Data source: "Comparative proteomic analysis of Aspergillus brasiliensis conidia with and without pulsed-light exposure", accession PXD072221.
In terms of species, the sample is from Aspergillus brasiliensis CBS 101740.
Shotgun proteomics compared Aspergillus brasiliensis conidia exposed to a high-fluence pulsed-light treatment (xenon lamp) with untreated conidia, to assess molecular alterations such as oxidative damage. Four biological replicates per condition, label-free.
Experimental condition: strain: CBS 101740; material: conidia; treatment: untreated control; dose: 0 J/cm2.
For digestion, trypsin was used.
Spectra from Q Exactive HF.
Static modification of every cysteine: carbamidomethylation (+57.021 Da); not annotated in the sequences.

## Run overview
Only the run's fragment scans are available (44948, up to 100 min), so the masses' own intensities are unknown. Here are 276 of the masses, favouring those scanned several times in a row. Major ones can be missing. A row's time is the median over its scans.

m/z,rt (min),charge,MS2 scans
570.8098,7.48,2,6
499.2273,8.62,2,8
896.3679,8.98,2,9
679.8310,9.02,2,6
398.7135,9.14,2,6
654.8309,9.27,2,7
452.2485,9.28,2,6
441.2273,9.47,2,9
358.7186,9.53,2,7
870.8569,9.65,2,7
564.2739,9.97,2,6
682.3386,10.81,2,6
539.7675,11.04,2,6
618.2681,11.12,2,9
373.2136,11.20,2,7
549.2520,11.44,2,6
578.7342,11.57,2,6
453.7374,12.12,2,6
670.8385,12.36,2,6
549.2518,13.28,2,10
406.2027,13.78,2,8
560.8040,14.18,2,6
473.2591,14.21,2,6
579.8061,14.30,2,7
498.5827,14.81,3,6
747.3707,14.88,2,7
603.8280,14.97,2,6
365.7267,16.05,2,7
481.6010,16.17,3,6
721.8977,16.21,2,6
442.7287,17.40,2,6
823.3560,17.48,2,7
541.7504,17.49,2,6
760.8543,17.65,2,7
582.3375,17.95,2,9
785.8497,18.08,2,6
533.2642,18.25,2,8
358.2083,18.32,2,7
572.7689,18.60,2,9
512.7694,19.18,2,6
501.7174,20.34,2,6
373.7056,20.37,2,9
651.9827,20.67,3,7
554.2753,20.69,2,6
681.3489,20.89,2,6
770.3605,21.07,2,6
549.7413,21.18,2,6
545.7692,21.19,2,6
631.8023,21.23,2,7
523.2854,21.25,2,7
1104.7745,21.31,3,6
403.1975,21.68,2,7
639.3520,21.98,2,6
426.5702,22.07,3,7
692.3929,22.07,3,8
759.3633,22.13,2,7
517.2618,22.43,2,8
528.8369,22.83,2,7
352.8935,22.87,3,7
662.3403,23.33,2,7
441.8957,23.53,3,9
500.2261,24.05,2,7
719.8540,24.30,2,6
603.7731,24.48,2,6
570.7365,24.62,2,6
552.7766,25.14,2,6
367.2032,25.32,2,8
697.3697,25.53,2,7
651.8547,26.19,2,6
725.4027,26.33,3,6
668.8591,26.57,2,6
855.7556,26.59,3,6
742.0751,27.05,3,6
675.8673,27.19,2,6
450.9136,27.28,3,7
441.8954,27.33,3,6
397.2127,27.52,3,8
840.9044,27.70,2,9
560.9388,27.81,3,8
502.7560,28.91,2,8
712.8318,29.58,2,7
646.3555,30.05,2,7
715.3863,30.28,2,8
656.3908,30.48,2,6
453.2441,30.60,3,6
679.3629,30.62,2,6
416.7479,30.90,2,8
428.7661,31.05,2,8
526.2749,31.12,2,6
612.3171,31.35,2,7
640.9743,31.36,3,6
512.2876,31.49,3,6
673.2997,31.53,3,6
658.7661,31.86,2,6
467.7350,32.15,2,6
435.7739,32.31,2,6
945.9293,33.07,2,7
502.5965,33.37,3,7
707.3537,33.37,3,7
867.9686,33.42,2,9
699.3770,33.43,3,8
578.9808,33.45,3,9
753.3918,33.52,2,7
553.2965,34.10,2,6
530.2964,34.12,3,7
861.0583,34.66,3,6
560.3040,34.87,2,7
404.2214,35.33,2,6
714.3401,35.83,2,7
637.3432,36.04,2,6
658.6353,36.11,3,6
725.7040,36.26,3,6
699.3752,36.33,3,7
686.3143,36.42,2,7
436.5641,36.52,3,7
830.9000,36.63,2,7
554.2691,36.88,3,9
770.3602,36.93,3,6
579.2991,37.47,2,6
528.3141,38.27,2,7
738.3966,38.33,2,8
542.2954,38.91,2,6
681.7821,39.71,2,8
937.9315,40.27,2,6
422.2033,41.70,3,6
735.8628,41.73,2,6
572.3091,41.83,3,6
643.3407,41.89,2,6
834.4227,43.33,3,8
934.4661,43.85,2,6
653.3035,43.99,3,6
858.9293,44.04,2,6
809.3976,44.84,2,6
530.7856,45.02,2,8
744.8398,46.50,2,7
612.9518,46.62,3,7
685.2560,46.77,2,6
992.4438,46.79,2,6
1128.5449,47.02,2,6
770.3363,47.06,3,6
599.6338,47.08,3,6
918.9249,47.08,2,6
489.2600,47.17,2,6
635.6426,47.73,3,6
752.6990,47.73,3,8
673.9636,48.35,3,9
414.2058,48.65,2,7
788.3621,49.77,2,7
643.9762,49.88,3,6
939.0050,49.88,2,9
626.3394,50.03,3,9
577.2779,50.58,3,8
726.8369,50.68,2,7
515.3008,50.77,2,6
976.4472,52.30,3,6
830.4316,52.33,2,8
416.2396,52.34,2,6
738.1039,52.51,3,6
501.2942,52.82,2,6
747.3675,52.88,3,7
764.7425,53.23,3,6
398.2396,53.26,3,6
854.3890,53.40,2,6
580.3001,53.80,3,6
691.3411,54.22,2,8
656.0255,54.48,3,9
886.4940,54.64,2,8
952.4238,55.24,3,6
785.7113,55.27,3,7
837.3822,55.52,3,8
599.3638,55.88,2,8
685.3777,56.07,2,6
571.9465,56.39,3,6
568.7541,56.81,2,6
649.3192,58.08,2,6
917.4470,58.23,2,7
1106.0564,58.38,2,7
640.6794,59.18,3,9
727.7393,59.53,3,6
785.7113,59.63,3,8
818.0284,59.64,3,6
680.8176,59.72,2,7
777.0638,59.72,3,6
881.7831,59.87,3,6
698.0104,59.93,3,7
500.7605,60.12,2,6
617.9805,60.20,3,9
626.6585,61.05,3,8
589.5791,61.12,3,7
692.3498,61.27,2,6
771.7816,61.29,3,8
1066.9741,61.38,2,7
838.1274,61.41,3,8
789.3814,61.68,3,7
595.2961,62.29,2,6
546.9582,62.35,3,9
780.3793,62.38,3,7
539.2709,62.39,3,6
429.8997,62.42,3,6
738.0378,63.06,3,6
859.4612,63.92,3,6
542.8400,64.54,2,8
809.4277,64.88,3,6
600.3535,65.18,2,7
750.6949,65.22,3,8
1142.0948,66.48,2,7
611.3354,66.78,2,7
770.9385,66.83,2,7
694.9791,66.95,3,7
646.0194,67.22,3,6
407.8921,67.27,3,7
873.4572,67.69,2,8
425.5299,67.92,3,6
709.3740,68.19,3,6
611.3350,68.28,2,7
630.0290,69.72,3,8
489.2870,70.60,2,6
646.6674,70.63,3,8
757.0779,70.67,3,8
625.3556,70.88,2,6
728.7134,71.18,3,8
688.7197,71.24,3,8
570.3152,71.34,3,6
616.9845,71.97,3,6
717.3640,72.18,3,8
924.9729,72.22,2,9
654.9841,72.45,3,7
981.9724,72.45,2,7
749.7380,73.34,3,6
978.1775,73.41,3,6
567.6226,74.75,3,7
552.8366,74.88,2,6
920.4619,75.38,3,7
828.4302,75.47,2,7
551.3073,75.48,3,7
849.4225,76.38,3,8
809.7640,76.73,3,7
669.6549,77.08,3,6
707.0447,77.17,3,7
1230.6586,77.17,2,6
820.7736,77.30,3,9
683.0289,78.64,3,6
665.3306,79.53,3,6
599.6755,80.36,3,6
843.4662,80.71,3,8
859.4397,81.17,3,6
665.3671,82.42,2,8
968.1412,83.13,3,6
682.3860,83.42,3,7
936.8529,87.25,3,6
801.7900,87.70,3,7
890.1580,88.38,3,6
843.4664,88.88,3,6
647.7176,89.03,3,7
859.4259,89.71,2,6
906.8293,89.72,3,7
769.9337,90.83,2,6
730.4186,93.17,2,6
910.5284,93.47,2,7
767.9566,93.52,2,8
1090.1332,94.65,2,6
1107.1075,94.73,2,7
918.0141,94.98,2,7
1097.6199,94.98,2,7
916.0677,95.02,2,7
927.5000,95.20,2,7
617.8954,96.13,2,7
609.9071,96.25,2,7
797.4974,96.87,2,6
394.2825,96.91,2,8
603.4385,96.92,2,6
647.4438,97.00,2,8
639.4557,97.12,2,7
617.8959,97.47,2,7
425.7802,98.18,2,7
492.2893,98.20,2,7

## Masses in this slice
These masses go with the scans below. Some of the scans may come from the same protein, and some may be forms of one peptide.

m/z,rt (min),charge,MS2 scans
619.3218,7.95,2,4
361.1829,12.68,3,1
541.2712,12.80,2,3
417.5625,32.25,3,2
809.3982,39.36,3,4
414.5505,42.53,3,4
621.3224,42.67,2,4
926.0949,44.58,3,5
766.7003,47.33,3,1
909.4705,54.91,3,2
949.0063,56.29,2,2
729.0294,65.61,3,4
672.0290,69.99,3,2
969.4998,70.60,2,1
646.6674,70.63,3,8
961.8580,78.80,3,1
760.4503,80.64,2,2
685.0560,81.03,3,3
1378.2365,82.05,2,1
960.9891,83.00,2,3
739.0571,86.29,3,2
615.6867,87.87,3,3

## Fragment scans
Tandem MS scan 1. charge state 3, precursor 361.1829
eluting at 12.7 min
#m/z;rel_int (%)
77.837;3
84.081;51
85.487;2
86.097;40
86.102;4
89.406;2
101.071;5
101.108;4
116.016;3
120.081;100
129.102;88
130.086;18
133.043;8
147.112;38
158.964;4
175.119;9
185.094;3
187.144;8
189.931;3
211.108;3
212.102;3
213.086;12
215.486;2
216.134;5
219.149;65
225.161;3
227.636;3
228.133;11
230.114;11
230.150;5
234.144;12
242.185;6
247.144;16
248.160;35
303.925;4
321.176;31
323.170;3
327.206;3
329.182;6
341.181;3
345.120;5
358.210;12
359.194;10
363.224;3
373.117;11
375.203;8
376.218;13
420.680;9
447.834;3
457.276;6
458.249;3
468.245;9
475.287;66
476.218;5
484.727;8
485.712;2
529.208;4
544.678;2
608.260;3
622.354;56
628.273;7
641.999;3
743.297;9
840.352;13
Explained peaks: 147.112 -> y(1)+ +K, 234.144 -> y(2)+ +S, 321.176 -> y(3)+ +S, 468.245 -> y(4)+ +F, 628.273 -> y(5)+ +C, 743.297 -> y(6)+ +D, 840.352 -> y(7)+ +P, 420.680 -> y(7)++, 484.727 -> y(8)++ +K, 242.185 -> b(2)+ +LK, 227.636 -> b(4)++ +PD, 129.102 -> y(1)-H2O+, 130.086 -> y(1)-NH3+, 216.134 -> y(2)-H2O+, 476.218 -> y(8)-NH3++, 225.161 -> b(2)-NH3+, 341.181 -> int. KPD, 373.117 -> int. PDC, 84.081 -> Imm-K-NH3, 86.097 -> Imm-L/I, 101.108 -> Imm-K, 120.081 -> Imm-F, 133.043 -> Imm-C(cam)
Top candidate: LKPDCFSSK [99%]

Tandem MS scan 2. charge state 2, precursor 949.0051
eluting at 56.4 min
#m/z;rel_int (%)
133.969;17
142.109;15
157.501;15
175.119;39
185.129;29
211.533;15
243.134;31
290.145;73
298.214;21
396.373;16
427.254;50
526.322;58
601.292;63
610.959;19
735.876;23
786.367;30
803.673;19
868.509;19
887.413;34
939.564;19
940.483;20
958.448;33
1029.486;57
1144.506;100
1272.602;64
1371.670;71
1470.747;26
Explained peaks: 175.119 -> y(1)+ +R, 290.145 -> y(2)+ +D, 601.292 -> y(5)+ +PVD, 786.367 -> y(7)+ +GQ, 887.413 -> y(8)+ +T, 958.448 -> y(9)+ +A, 1029.486 -> y(10)+ +A, 1144.506 -> y(11)+ +D, 1272.602 -> y(12)+ +K, 1371.670 -> y(13)+ +V, 1470.747 -> y(14)+ +V, 735.876 -> y(14)++, 185.129 -> b(2)+ +AL, 298.214 -> b(3)+ +L, 427.254 -> b(4)+ +E, 526.322 -> b(5)+ +V, 868.509 -> b(8)+ +VKD, 939.564 -> b(9)+ +A, 940.483 -> precursor-NH3++, 243.134 -> int. LE
Top candidate: ALLEVVKDAATGQPVDDR [99%]

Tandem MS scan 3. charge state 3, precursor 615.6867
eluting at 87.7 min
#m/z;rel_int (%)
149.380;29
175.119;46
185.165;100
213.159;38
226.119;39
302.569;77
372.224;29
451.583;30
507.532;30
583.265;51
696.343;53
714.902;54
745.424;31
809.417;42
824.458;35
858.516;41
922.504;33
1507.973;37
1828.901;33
Explained peaks: 175.119 -> y(1)+ +R, 583.265 -> y(4)+ +M[Oxidation]FN, 696.343 -> y(5)+ +L, 922.504 -> y(7)+ +LL, 714.902 -> y(13)++, 213.159 -> b(2)+ +VL, 824.458 -> b(9)+, 858.516 -> y(7)-CH4SO+, 185.165 -> a(2)+
Top candidate: VLGFPPGVGVLLLM[Oxidation]FNR [90%]

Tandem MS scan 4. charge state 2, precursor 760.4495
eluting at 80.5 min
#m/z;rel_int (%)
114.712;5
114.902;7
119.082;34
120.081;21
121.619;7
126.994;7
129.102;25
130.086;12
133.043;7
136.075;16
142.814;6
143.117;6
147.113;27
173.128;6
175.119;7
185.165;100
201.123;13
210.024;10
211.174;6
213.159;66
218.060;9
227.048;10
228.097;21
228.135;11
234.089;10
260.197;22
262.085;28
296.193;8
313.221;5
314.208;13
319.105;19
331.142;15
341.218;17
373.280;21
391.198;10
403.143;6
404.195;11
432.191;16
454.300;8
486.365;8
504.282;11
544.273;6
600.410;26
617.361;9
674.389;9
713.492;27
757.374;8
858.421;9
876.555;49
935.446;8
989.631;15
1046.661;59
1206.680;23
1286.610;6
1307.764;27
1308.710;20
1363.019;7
Explained peaks: 147.113 -> y(1)+ +K, 260.197 -> y(2)+ +L, 373.280 -> y(3)+ +I, 486.365 -> y(4)+ +I, 600.410 -> y(5)+ +N, 713.492 -> y(6)+ +I, 876.555 -> y(7)+ +Y, 989.631 -> y(8)+ +L, 1046.661 -> y(9)+ +G, 1206.680 -> y(10)+ +C, 213.159 -> b(2)+ +LV, 314.208 -> b(3)+ +T, 129.102 -> y(1)-H2O+, 130.086 -> y(1)-NH3+, 296.193 -> b(3)-H2O+, 185.165 -> a(2)+, 173.128 -> int. VT-CO, 201.123 -> int. VT, 218.060 -> int. CG, 228.135 -> int. IN, 234.089 -> int. TC-CO, 262.085 -> int. TC, 319.105 -> int. TCG, 331.142 -> int. CGL, 341.218 -> int. INI, 391.198 -> int. YIN, 432.191 -> int. TCGL, 454.300 -> int. INII, 504.282 -> int. LYIN, 133.043 -> Imm-C(cam), 136.075 -> Imm-Y
Top candidate: LVTCGLYINIILK [99%]

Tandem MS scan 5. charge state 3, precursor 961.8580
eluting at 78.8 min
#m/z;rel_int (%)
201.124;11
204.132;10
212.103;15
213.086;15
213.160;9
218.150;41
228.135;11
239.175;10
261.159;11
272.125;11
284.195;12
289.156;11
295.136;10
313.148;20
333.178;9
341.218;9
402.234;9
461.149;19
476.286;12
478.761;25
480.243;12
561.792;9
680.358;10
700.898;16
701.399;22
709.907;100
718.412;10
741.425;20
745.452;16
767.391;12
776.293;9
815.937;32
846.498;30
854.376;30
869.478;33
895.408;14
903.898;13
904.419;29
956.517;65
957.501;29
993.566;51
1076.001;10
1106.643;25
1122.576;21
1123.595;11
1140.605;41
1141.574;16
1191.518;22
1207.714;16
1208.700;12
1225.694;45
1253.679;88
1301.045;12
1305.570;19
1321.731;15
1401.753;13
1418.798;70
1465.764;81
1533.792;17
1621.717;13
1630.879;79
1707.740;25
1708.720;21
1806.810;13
Explained peaks: 745.452 -> y(6)+, 846.498 -> y(7)+ +T, 993.566 -> y(8)+ +F, 1106.643 -> y(9)+ +L, 1207.714 -> y(10)+ +T, 1321.731 -> y(11)+ +N, 1418.798 -> y(12)+ +P, 709.907 -> y(12)++, 1630.879 -> y(14)+ +PD, 815.937 -> y(14)++, 741.425 -> b(7)+, 869.478 -> b(8)+ +Q, 956.517 -> b(9)+ +S, 478.761 -> b(9)++, 1140.605 -> b(11)+ +PS, 1253.679 -> b(12)+ +L, 1465.764 -> b(14)+ +PD, 1401.753 -> y(12)-NH3+, 700.898 -> y(12)-H2O++, 701.399 -> y(12)-NH3++, 1122.576 -> b(11)-H2O+, 1123.595 -> b(11)-NH3+, 561.792 -> b(11)-H2O++, 1225.694 -> a(12)+, 201.124 -> int. TV, 212.103 -> int. PN, 213.086 -> int. PD, 228.135 -> int. VQ, 261.159 -> int. LF, 272.125 -> int. SPS, 313.148 -> int. QSP
Top candidate: SVRPTTVQSPSLPDPNTLFTSLLERK [90%]
Probable second peptide in the scan: GILGYTEDDIVSSDLNGDDHSSIFDAK, charge 3, m/z 961.78; its peaks: 218.150 -> y(2)+, 284.195 -> b(3)+, 333.178 -> y(3)+, 341.218 -> b(4)+, 480.243 -> y(4)+, 680.358 -> y(6)+, 767.391 -> y(7)+, 1191.518 -> y(11)+, 1305.570 -> y(12)+, 1707.740 -> y(16)+, 1806.810 -> y(17)+

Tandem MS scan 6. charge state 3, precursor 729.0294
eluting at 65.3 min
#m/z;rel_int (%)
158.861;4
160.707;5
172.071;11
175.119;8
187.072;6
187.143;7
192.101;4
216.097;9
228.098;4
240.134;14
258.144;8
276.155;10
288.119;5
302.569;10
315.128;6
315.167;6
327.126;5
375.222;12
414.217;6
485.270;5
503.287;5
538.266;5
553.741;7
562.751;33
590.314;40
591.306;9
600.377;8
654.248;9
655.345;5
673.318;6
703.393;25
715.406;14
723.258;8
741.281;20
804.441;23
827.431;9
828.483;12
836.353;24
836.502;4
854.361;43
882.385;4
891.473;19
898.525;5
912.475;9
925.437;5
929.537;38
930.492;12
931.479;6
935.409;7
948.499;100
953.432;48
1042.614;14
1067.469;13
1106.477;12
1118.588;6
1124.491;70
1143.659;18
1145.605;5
Explained peaks: 276.155 -> y(2)+ +EK, 375.222 -> y(3)+ +V, 503.287 -> y(4)+ +Q, 590.314 -> y(5)+ +S, 703.393 -> y(6)+ +I, 804.441 -> y(7)+ +T, 891.473 -> y(8)+ +S, 948.499 -> y(9)+ +G, 1118.588 -> y(11)+ +GI, 187.072 -> b(2)+ +[Acetyl]-SG, 288.119 -> b(3)+ +T, 654.248 -> b(6)+ +NDH, 741.281 -> b(7)+ +S, 854.361 -> b(8)+ +L, 953.432 -> b(9)+ +V, 1067.469 -> b(10)+ +N, 1124.491 -> b(11)+ +G, 562.751 -> b(11)++, 258.144 -> y(2)-H2O+, 485.270 -> y(4)-H2O+, 930.492 -> y(9)-H2O+, 931.479 -> y(9)-NH3+, 723.258 -> b(7)-H2O+, 836.353 -> b(8)-H2O+, 935.409 -> b(9)-H2O+, 1106.477 -> b(11)-H2O+, 553.741 -> b(11)-H2O++, 925.437 -> a(9)+, 172.071 -> int. NG, 216.097 -> int. TN, 315.167 -> int. SQV
Top candidate: [Acetyl]-SGTNDHSLVNGIGSTISQVEK [99%]
Probable second peptide in the scan: AGGETLTLDQLALR, charge 2, m/z 729.40; its peaks: 175.119 -> y(1)+, 315.128 -> b(4)+, 600.377 -> y(5)+, 715.406 -> y(6)+, 929.537 -> y(8)+

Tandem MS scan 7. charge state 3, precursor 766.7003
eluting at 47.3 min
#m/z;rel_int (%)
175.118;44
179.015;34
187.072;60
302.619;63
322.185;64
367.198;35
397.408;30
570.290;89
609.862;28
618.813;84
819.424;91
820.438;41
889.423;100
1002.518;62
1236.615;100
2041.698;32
Explained peaks: 175.118 -> y(1)+ +R, 889.423 -> y(9)+, 1002.518 -> y(10)+ +I, 570.290 -> y(11)++ +H, 1236.615 -> y(12)+ +P, 618.813 -> y(12)++, 187.072 -> b(2)+ +AD
Top candidate: ADGSGNNFLWPHIGAAGSHYAR [90%]

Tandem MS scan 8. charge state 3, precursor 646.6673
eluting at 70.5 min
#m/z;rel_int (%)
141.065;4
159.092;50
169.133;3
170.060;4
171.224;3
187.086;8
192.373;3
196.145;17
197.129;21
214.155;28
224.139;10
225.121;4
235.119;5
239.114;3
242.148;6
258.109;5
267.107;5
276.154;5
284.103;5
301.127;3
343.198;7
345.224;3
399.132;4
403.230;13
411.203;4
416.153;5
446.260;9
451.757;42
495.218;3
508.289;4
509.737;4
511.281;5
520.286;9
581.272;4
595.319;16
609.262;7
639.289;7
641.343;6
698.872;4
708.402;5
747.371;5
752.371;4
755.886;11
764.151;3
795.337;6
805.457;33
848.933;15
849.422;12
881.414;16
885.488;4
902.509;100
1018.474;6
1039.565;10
Explained peaks: 345.224 -> y(3)+ +LGR, 508.289 -> y(4)+ +Y, 595.319 -> y(5)+ +S, 708.402 -> y(6)+ +I, 805.457 -> y(7)+ +P, 403.230 -> y(7)++, 902.509 -> y(8)+ +P, 451.757 -> y(8)++, 1039.565 -> y(9)+ +H, 520.286 -> y(9)++, 641.343 -> y(11)++ +LE, 698.872 -> y(12)++ +D, 755.886 -> y(13)++ +N, 848.933 -> y(14)++ +W, 242.148 -> b(2)+ +QL, 885.488 -> y(8)-NH3+, 511.281 -> y(9)-H2O++, 747.371 -> y(13)-NH3++, 224.139 -> b(2)-H2O+, 225.121 -> b(2)-NH3+, 411.203 -> b(3)-NH3+, 639.289 -> b(5)-H2O+, 752.371 -> b(6)-H2O+, 881.414 -> b(7)-H2O+, 1018.474 -> b(8)-H2O+, 509.737 -> b(8)-H2O++, 214.155 -> a(2)+, 235.119 -> int. HP, 239.114 -> int. EH-CO, 267.107 -> int. EH, 301.127 -> int. WN, 416.153 -> int. WND, 495.218 -> int. DLEH, 159.092 -> Imm-W
Top candidate: QLWNDLEHPPISYLGR [99%]

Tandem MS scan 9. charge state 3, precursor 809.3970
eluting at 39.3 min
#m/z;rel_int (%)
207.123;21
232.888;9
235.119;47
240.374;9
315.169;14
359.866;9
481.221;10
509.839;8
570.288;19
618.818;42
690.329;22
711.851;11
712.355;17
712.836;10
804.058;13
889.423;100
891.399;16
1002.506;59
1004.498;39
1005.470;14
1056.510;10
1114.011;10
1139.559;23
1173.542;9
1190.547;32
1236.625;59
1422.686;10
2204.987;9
Against scan 7, the neutral mass is about 128.09 Da heavier. Shared peaks include scan 7's y(9)+, y(10)+, y(11)++, y(12)+ and y(12)++. Moved by the same mass: that scan's b(2)+ to 315.169 (b(3)+ here).
Explained peaks: 690.329 -> y(6)+, 889.423 -> y(9)+ +GAA, 1002.506 -> y(10)+ +I, 1139.559 -> y(11)+ +H, 570.288 -> y(11)++, 1236.625 -> y(12)+ +P, 618.818 -> y(12)++, 1422.686 -> y(13)+ +W, 711.851 -> y(13)++, 1056.510 -> y(20)++, 1114.011 -> y(21)++ +D, 315.169 -> b(3)+ +KAD, 891.399 -> b(9)+, 1004.498 -> b(10)+ +L, 1190.547 -> b(11)+ +W, 712.836 -> b(13)++ +PH, 1173.542 -> b(11)-NH3+, 207.123 -> int. PH-CO, 235.119 -> int. PH, 712.355 -> y(13)++ 13C
Top candidate: KADGSGNNFLWPHIGAAGSHYAR [90%]

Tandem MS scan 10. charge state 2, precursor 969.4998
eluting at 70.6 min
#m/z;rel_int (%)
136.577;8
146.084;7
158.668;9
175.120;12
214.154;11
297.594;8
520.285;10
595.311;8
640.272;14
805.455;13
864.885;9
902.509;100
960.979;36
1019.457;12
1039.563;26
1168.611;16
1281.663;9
The same neutral mass as scan 8, in a different charge state and at about the same time. Shared peaks include that scan's y(5)+, y(7)+, y(8)+, y(9)+ and y(9)++.
Explained peaks: 175.120 -> y(1)+ +R, 595.311 -> y(5)+, 805.455 -> y(7)+ +PI, 902.509 -> y(8)+ +P, 1039.563 -> y(9)+ +H, 520.285 -> y(9)++, 1168.611 -> y(10)+ +E, 640.272 -> b(5)-NH3+, 1019.457 -> b(8)-NH3+, 214.154 -> a(2)+, 960.979 -> precursor-NH3++
Top candidate: QLWNDLEHPPISYLGR [90%]

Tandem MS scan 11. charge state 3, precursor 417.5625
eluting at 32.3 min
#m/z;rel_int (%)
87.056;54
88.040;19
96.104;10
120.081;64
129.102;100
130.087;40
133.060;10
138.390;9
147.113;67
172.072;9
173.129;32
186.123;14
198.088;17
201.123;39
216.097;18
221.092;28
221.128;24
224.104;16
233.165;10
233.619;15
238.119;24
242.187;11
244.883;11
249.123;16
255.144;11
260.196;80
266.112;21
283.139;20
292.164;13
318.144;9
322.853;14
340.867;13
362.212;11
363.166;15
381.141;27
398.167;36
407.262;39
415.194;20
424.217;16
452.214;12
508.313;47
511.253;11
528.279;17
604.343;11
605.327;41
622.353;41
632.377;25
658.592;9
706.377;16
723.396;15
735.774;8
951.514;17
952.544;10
Explained peaks: 147.113 -> y(1)+ +K, 260.196 -> y(2)+ +L, 407.262 -> y(3)+ +F, 508.313 -> y(4)+ +T, 622.353 -> y(5)+ +N, 723.396 -> y(6)+ +T, 951.514 -> y(8)+ +DL, 172.072 -> b(2)+ +NG, 415.194 -> b(4)+ +KD, 528.279 -> b(5)+ +L, 129.102 -> y(1)-H2O+, 130.087 -> y(1)-NH3+, 242.187 -> y(2)-H2O+, 604.343 -> y(5)-H2O+, 605.327 -> y(5)-NH3+, 706.377 -> y(6)-NH3+, 283.139 -> b(3)-NH3+, 398.167 -> b(4)-NH3+, 511.253 -> b(5)-NH3+, 87.056 -> a(1)+, 186.123 -> int. GK, 198.088 -> int. TN-H2O, 216.097 -> int. TN, 221.128 -> int. TF-CO, 249.123 -> int. TF, 363.166 -> int. NTF, 88.040 -> Imm-D, 120.081 -> Imm-F
Top candidate: NGKDLTNTFLK [99%]

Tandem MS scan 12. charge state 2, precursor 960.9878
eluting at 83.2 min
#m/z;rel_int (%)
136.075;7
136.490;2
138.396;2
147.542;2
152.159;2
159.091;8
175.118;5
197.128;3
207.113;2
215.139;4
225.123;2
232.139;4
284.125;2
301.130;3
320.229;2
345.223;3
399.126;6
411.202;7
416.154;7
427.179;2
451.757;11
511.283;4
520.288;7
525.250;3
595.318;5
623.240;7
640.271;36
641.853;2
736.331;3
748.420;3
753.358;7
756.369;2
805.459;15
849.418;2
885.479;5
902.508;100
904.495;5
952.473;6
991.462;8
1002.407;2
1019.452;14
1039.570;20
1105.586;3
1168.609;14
Against scan 8, this peptide measures about 17.02 Da lighter. The peaks in common include that scan's y(3)+, y(5)+, y(7)+, y(8)+, y(8)++, y(9)+ and y(9)++. Moved by the same mass: scan 8's b(2)+ to 225.123.
Explained peaks: 175.118 -> y(1)+ +R, 232.139 -> y(2)+ +G, 345.223 -> y(3)+ +L, 595.318 -> y(5)+ +SY, 805.459 -> y(7)+ +PI, 902.508 -> y(8)+ +P, 451.757 -> y(8)++, 1039.570 -> y(9)+ +H, 520.288 -> y(9)++, 1168.609 -> y(10)+ +E, 225.123 -> b(2)+ +[Gln->pyro-Glu]-QL, 411.202 -> b(3)+ +W, 525.250 -> b(4)+ +N, 640.271 -> b(5)+ +D, 753.358 -> b(6)+ +L, 1019.452 -> b(8)+ +EH, 885.479 -> y(8)-NH3+, 511.283 -> y(9)-H2O++, 207.113 -> b(2)-H2O+, 623.240 -> b(5)-NH3+, 736.331 -> b(6)-NH3+, 197.128 -> a(2)+, 991.462 -> a(8)+, 952.473 -> precursor-NH3++, 301.130 -> int. WN, 416.154 -> int. WND, 136.075 -> Imm-Y, 159.091 -> Imm-W
Top candidate: [Gln->pyro-Glu]-QLWNDLEHPPISYLGR [99%]

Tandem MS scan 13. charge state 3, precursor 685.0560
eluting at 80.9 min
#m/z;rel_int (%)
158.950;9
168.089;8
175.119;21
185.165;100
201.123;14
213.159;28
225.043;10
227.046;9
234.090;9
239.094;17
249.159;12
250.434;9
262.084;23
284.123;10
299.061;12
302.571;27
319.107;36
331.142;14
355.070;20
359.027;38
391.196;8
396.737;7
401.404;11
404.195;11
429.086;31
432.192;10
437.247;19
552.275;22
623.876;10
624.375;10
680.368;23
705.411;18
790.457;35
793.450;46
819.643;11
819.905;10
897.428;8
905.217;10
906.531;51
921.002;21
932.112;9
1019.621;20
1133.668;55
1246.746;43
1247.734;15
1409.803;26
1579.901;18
Against scan 4, this peptide measures about 533.26 Da heavier. Shared peaks include that scan's b(2)+. Moved by the same mass: that scan's y(1)+ to 680.368 (y(5)+ here), y(2)+ to 793.450 (y(6)+ here), y(3)+ to 906.531 (y(7)+ here), y(4)+ to 1019.621 (y(8)+ here), y(5)+ to 1133.668 (y(9)+ here).
Explained peaks: 175.119 -> y(1)+ +R, 437.247 -> y(3)+ +YV, 552.275 -> y(4)+ +D, 680.368 -> y(5)+ +K, 793.450 -> y(6)+ +L, 906.531 -> y(7)+ +I, 1019.621 -> y(8)+ +I, 1133.668 -> y(9)+ +N, 1246.746 -> y(10)+ +I, 623.876 -> y(10)++, 1409.803 -> y(11)+ +Y, 705.411 -> y(11)++, 1579.901 -> y(13)+ +GL, 790.457 -> y(13)++, 921.002 -> y(15)++ +TC, 213.159 -> b(2)+ +LV, 185.165 -> a(2)+, 201.123 -> int. VT, 234.090 -> int. TC-CO, 262.084 -> int. TC, 319.107 -> int. TCG, 331.142 -> int. CGL, 391.196 -> int. YIN, 432.192 -> int. TCGL, 624.375 -> y(10)++ 13C
Top candidate: LVTCGLYINIILKDYVR [99%]

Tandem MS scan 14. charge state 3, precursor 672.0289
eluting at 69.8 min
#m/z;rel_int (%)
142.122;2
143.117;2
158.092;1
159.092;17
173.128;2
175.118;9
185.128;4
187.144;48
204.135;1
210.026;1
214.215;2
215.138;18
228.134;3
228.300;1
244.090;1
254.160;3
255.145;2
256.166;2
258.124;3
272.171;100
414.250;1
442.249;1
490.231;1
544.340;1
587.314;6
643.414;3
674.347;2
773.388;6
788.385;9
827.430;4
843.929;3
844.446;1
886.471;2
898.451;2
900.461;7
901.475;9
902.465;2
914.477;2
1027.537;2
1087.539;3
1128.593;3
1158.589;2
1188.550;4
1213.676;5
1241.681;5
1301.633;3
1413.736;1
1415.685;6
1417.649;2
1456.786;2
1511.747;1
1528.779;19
Explained peaks: 175.118 -> y(1)+ +R, 272.171 -> y(2)+ +P, 587.314 -> y(5)+ +SLD, 773.388 -> y(6)+ +W, 886.471 -> y(7)+ +L, 843.929 -> y(14)++, 215.138 -> b(2)+ +TI, 1128.593 -> b(10)+, 1241.681 -> b(11)+ +L, 158.092 -> y(1)-NH3+, 254.160 -> y(2)-H2O+, 255.145 -> y(2)-NH3+, 187.144 -> a(2)+, 228.134 -> int. LN, 159.092 -> Imm-W
Top candidate: TILNINRTDSLWSLDPR [90%]

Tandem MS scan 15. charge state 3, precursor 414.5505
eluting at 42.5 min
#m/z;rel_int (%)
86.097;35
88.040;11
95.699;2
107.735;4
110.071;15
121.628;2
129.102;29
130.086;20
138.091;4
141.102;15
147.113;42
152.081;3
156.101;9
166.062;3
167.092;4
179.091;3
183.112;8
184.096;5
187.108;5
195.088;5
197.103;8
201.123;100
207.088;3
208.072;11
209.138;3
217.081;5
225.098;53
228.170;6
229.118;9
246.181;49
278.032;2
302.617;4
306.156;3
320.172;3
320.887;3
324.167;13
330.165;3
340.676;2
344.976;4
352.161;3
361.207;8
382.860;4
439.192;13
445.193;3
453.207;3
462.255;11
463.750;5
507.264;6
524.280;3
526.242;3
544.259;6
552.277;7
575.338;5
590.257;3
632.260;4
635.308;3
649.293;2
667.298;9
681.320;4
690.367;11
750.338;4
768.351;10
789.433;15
Explained peaks: 147.113 -> y(1)+ +K, 246.181 -> y(2)+ +V, 361.207 -> y(3)+ +D, 462.255 -> y(4)+ +T, 575.338 -> y(5)+ +L, 690.367 -> y(6)+ +D, 789.433 -> y(7)+ +V, 463.750 -> y(8)++ +H, 507.264 -> y(9)++ +S, 229.118 -> b(2)+ +DL, 453.207 -> b(4)+ +SH, 552.277 -> b(5)+ +V, 667.298 -> b(6)+ +D, 129.102 -> y(1)-H2O+, 130.086 -> y(1)-NH3+, 228.170 -> y(2)-H2O+, 649.293 -> b(6)-H2O+, 88.040 -> a(1)+, 201.123 -> a(2)+, 524.280 -> a(5)+, 197.103 -> int. SH-CO, 207.088 -> int. SH-H2O, 217.081 -> int. TD, 225.098 -> int. SH, 306.156 -> int. SHV-H2O, 324.167 -> int. SHV, 330.165 -> int. DLT, 352.161 -> int. HVD, 439.192 -> int. SHVD, 445.193 -> int. DLTD, 86.097 -> Imm-L/I, 110.071 -> Imm-H
Top candidate: DLSHVDLTDVK [99%]

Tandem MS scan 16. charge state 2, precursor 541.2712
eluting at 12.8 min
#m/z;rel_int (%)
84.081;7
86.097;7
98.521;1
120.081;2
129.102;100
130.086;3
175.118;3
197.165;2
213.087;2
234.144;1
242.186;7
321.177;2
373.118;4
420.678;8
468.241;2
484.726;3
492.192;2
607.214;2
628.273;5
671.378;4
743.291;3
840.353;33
Same neutral mass as scan 1, at another charge and at about the same time. The peaks in common include scan 1's y(2)+, y(3)+, y(4)+, y(5)+, y(6)+, y(7)+, y(7)++ and y(8)++.
Explained peaks: 234.144 -> y(2)+ +SK, 321.177 -> y(3)+ +S, 468.241 -> y(4)+ +F, 628.273 -> y(5)+ +C, 743.291 -> y(6)+ +D, 840.353 -> y(7)+ +P, 420.678 -> y(7)++, 484.726 -> y(8)++ +K, 242.186 -> b(2)+ +LK, 129.102 -> y(1)-H2O+, 130.086 -> y(1)-NH3+, 373.118 -> int. PDC, 607.214 -> int. PDCFS, 84.081 -> Imm-K-NH3, 86.097 -> Imm-L/I, 120.081 -> Imm-F
Top candidate: LKPDCFSSK [99%]

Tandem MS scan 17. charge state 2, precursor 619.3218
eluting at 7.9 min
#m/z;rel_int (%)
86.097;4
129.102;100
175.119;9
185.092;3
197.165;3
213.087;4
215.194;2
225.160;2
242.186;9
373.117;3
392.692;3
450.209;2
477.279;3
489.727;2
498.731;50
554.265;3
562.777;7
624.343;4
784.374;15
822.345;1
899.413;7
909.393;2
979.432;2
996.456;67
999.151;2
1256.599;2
Compared with scan 16, this peptide measures about 156.10 Da heavier. Shared peaks include scan 16's b(2)+. Moved by the same mass: scan 16's y(3)+ to 477.279 (y(4)+ here), y(4)+ to 624.343 (y(5)+ here), y(5)+ to 784.374 (y(6)+ here), y(6)+ to 899.413 (y(7)+ here), y(7)+ to 996.456 (y(8)+ here).
Explained peaks: 175.119 -> y(1)+ +R, 477.279 -> y(4)+ +SSK, 624.343 -> y(5)+ +F, 784.374 -> y(6)+ +C, 392.692 -> y(6)++, 899.413 -> y(7)+ +D, 450.209 -> y(7)++, 996.456 -> y(8)+ +P, 498.731 -> y(8)++, 562.777 -> y(9)++ +K, 242.186 -> b(2)+ +LK, 979.432 -> y(8)-NH3+, 489.727 -> y(8)-H2O++, 554.265 -> y(9)-NH3++, 225.160 -> b(2)-NH3+, 185.092 -> int. PD-CO, 213.087 -> int. PD, 373.117 -> int. PDC, 86.097 -> Imm-L/I
Top candidate: LKPDCFSSKR [99%]

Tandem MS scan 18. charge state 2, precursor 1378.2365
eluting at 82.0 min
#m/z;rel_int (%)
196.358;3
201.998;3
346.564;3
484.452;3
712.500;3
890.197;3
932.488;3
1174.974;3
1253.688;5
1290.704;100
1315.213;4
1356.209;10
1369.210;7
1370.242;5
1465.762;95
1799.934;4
Against scan 5, this peptide measures about 128.09 Da lighter. The peaks in common include scan 5's b(12)+ and b(14)+. Moved by the same mass: scan 5's y(12)+ to 1290.704 (y(11)+ here).
Explained peaks: 1290.704 -> y(11)+, 1799.934 -> y(16)+, 1253.688 -> b(12)+, 1465.762 -> b(14)+ +PD, 1369.210 -> precursor-H2O++
Top candidate: SVRPTTVQSPSLPDPNTLFTSLLER [60%]; alternatively another sequence or form [40%]

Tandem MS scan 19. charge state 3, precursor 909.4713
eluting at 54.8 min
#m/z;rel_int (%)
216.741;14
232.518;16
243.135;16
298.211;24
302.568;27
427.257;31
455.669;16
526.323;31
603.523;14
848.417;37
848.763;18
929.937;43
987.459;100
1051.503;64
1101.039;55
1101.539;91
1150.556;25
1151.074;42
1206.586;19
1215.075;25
Against scan 2, this peptide measures about 829.40 Da heavier. The peaks in common include scan 2's b(3)+, b(4)+ and b(5)+. Moved by the same mass, divided by the ion's charge: scan 2's y(14)++ to 1150.556 (y(20)++ here).
Explained peaks: 848.417 -> y(6)+, 929.937 -> y(16)++, 987.459 -> y(17)++ +D, 1051.503 -> y(18)++ +K, 1101.039 -> y(19)++ +V, 1150.556 -> y(20)++ +V, 1215.075 -> y(21)++ +E, 298.211 -> b(3)+ +ALL, 427.257 -> b(4)+ +E, 526.323 -> b(5)+ +V, 1101.539 -> y(8)-H2O+, 1206.586 -> y(21)-NH3++, 243.135 -> int. LE
Top candidate: ALLEVVKDAATGQPVDDRHYIMER [90%]

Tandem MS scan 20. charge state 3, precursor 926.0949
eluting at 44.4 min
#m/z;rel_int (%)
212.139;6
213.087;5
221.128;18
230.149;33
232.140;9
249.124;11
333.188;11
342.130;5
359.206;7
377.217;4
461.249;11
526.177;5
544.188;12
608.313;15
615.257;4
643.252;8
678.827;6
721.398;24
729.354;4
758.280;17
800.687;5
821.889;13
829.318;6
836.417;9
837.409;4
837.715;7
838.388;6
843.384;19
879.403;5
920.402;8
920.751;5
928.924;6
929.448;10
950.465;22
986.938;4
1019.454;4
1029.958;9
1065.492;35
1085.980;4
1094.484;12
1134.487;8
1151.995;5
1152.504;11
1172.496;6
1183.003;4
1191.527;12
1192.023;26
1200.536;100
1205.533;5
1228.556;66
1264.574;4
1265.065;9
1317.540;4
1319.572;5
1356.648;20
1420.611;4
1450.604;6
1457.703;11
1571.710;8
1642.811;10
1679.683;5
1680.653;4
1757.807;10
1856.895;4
Explained peaks: 232.140 -> y(2)+ +GR, 333.188 -> y(3)+ +T, 461.249 -> y(4)+ +Q, 608.313 -> y(5)+ +F, 721.398 -> y(6)+ +L, 836.417 -> y(7)+ +D, 950.465 -> y(8)+ +N, 1065.492 -> y(9)+ +D, 1228.556 -> y(10)+ +Y, 1356.648 -> y(11)+ +K, 678.827 -> y(11)++, 1457.703 -> y(12)+ +T, 729.354 -> y(12)++, 1642.811 -> y(14)+ +AN, 821.889 -> y(14)++, 1757.807 -> y(15)+ +D, 879.403 -> y(15)++, 1856.895 -> y(16)+ +V, 928.924 -> y(16)++, 1029.958 -> y(18)++ +SD, 1094.484 -> y(19)++ +E, 1151.995 -> y(20)++ +D, 1200.536 -> y(21)++ +P, 800.687 -> y(21)+++, 1264.574 -> y(22)++ +K, 843.384 -> y(22)+++, 249.124 -> b(2)+ +FT, 377.217 -> b(3)+ +K, 920.402 -> b(8)+, 1019.454 -> b(9)+ +V, 1134.487 -> b(10)+ +D, 1205.533 -> b(11)+ +A, 1319.572 -> b(12)+ +N, 1420.611 -> b(13)+ +T, 1085.980 -> y(19)-NH3++, 1191.527 -> y(21)-H2O++, 1192.023 -> y(21)-NH3++, 359.206 -> b(3)-H2O+, 221.128 -> a(2)+, 212.139 -> int. TK-H2O, 213.087 -> int. PD, 230.149 -> int. TK, 342.130 -> int. PDE, 544.188 -> int. PDESD, 643.252 -> int. PDESDV, 1152.504 -> y(20)++ 13C, 1265.065 -> y(22)++ 13C
Top candidate: FTKPDESDVDANTKYDNDLFQTGR [99%]

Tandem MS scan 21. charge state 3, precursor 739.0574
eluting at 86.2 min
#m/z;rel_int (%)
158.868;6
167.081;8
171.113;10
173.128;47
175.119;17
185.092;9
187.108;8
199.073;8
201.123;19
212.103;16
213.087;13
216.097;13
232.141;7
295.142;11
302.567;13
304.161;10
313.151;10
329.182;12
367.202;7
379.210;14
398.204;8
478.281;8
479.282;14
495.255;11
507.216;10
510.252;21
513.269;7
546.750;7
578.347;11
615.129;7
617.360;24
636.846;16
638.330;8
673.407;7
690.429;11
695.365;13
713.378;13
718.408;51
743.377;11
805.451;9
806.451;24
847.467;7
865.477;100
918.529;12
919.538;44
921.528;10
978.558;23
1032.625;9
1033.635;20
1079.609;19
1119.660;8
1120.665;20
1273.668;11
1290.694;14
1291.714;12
Explained peaks: 175.119 -> y(1)+ +R, 304.161 -> y(2)+ +E, 617.360 -> y(5)+ +SLL, 718.408 -> y(6)+ +T, 865.477 -> y(7)+ +F, 978.558 -> y(8)+ +L, 1079.609 -> y(9)+ +T, 1290.694 -> y(11)+ +PN, 201.123 -> b(2)+ +TV, 329.182 -> b(3)+ +Q, 513.269 -> b(5)+ +SP, 713.378 -> b(7)+ +SL, 847.467 -> y(7)-H2O+, 1273.668 -> y(11)-NH3+, 636.846 -> y(11)-H2O++, 743.377 -> y(13)-NH3++, 398.204 -> b(4)-H2O+, 495.255 -> b(5)-H2O+, 695.365 -> b(7)-H2O+, 173.128 -> a(2)+, 167.081 -> int. SP-H2O, 185.092 -> int. SP, 212.103 -> int. PN, 213.087 -> int. PD, 216.097 -> int. QS, 295.142 -> int. QSP-H2O, 313.151 -> int. QSP, 510.252 -> int. PSLPD
Top candidate: TVQSPSLPDPNTLFTSLLER [99%]

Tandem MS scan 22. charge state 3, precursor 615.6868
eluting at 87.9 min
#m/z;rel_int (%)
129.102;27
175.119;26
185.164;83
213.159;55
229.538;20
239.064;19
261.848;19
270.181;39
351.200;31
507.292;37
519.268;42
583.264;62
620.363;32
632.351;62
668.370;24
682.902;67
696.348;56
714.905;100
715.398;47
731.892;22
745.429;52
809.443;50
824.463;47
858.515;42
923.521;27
The same precursor as scan 3 and at about the same time. Shared peaks include that scan's b(2)+, b(9)+, y(1)+, y(4)+, y(5)+ and y(13)++.
Explained peaks: 175.119 -> y(1)+ +R, 583.264 -> y(4)+ +M[Oxidation]FN, 696.348 -> y(5)+ +L, 809.443 -> y(6)+ +L, 714.905 -> y(13)++, 213.159 -> b(2)+ +VL, 270.181 -> b(3)+ +G, 668.370 -> b(7)+, 824.463 -> b(9)+ +VG, 923.521 -> b(10)+ +V, 519.268 -> y(4)-CH4SO+, 632.351 -> y(5)-CH4SO+, 745.429 -> y(6)-CH4SO+, 858.515 -> y(7)-CH4SO+, 682.902 -> y(13)-CH4SO++, 185.164 -> a(2)+, 351.200 -> int. PPGV, 507.292 -> int. PPGVGV
Top candidate: VLGFPPGVGVLLLM[Oxidation]FNR [99%]

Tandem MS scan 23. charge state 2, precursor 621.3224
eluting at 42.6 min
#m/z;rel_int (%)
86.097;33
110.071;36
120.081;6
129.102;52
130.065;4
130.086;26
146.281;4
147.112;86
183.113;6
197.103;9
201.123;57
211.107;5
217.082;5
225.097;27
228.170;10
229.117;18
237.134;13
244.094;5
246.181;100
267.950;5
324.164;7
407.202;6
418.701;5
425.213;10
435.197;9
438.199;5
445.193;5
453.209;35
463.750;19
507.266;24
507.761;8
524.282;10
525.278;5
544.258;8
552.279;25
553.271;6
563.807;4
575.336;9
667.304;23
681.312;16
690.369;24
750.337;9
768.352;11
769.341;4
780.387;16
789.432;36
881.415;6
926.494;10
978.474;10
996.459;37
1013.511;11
The same neutral mass as scan 15, in a different charge state and at about the same time. Recurring here: scan 15's b(6)+, y(1)+, y(2)+, y(5)+, y(6)+, y(7)+, y(8)++ and y(9)++.
Explained peaks: 147.112 -> y(1)+ +K, 246.181 -> y(2)+ +V, 575.336 -> y(5)+ +LTD, 690.369 -> y(6)+ +D, 789.432 -> y(7)+ +V, 926.494 -> y(8)+ +H, 463.750 -> y(8)++, 507.266 -> y(9)++ +S, 563.807 -> y(10)++ +L, 229.117 -> b(2)+ +DL, 453.209 -> b(4)+ +SH, 552.279 -> b(5)+ +V, 667.304 -> b(6)+ +D, 780.387 -> b(7)+ +L, 996.459 -> b(9)+ +TD, 129.102 -> y(1)-H2O+, 130.086 -> y(1)-NH3+, 228.170 -> y(2)-H2O+, 211.107 -> b(2)-H2O+, 435.197 -> b(4)-H2O+, 201.123 -> a(2)+, 425.213 -> a(4)+, 524.282 -> a(5)+, 197.103 -> int. SH-CO, 217.082 -> int. TD, 225.097 -> int. SH, 237.134 -> int. HV, 324.164 -> int. SHV, 445.193 -> int. DLTD, 86.097 -> Imm-L/I, 110.071 -> Imm-H
Top candidate: DLSHVDLTDVK [99%]

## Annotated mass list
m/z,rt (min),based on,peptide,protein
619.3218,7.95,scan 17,LKPDCFSSKR,linoleate 8R-lipoxygenase (A0A1L9UH05)
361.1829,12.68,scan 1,LKPDCFSSK,linoleate 8R-lipoxygenase (A0A1L9UH05)
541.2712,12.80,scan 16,LKPDCFSSK,linoleate 8R-lipoxygenase (A0A1L9UH05)
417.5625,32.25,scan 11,NGKDLTNTFLK,linoleate 8R-lipoxygenase (A0A1L9UH05)
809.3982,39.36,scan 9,KADGSGNNFLWPHIGAAGSHYAR,linoleate 8R-lipoxygenase (A0A1L9UH05)
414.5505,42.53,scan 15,DLSHVDLTDVK,linoleate 8R-lipoxygenase (A0A1L9UH05)
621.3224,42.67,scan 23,DLSHVDLTDVK,linoleate 8R-lipoxygenase (A0A1L9UH05)
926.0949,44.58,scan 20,FTKPDESDVDANTKYDNDLFQTGR,linoleate 8R-lipoxygenase (A0A1L9UH05)
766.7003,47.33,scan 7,ADGSGNNFLWPHIGAAGSHYAR,linoleate 8R-lipoxygenase (A0A1L9UH05)
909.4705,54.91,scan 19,ALLEVVKDAATGQPVDDRHYIMER,linoleate 8R-lipoxygenase (A0A1L9UH05)
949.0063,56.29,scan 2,ALLEVVKDAATGQPVDDR,linoleate 8R-lipoxygenase (A0A1L9UH05)
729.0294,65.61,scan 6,[Acetyl]-SGTNDHSLVNGIGSTISQVEK,linoleate 8R-lipoxygenase (A0A1L9UH05)
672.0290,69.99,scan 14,TILNINRTDSLWSLDPR,linoleate 8R-lipoxygenase (A0A1L9UH05)
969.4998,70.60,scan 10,QLWNDLEHPPISYLGR,linoleate 8R-lipoxygenase (A0A1L9UH05)
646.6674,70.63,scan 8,QLWNDLEHPPISYLGR,linoleate 8R-lipoxygenase (A0A1L9UH05)
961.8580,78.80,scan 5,SVRPTTVQSPSLPDPNTLFTSLLERK,linoleate 8R-lipoxygenase (A0A1L9UH05)
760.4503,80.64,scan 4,LVTCGLYINIILK,linoleate 8R-lipoxygenase (A0A1L9UH05)
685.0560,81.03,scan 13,LVTCGLYINIILKDYVR,linoleate 8R-lipoxygenase (A0A1L9UH05)
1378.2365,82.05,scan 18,SVRPTTVQSPSLPDPNTLFTSLLER (uncertain),"linoleate 8R-lipoxygenase (A0A1L9UH05), if the peptide is right"
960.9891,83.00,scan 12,[Gln->pyro-Glu]-QLWNDLEHPPISYLGR,linoleate 8R-lipoxygenase (A0A1L9UH05)
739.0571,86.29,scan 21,TVQSPSLPDPNTLFTSLLER,linoleate 8R-lipoxygenase (A0A1L9UH05)
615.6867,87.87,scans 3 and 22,VLGFPPGVGVLLLM[Oxidation]FNR,linoleate 8R-lipoxygenase (A0A1L9UH05)

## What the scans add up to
- Scans 1, 2, 3, 4, 5, 6, 7, 8, 9, 10, 11, 12, 13, 14, 15, 16, 17, 19, 20, 21, 22 and 23: 17 peptides of linoleate 8R-lipoxygenase (ASPBRDRAFT_127895, A0A1L9UH05). These scans cover residues 2-22, 52-86, 100-126, 132-180, 245-271 and 289-346 of its 1081 residues. Scan 18 may belong here too.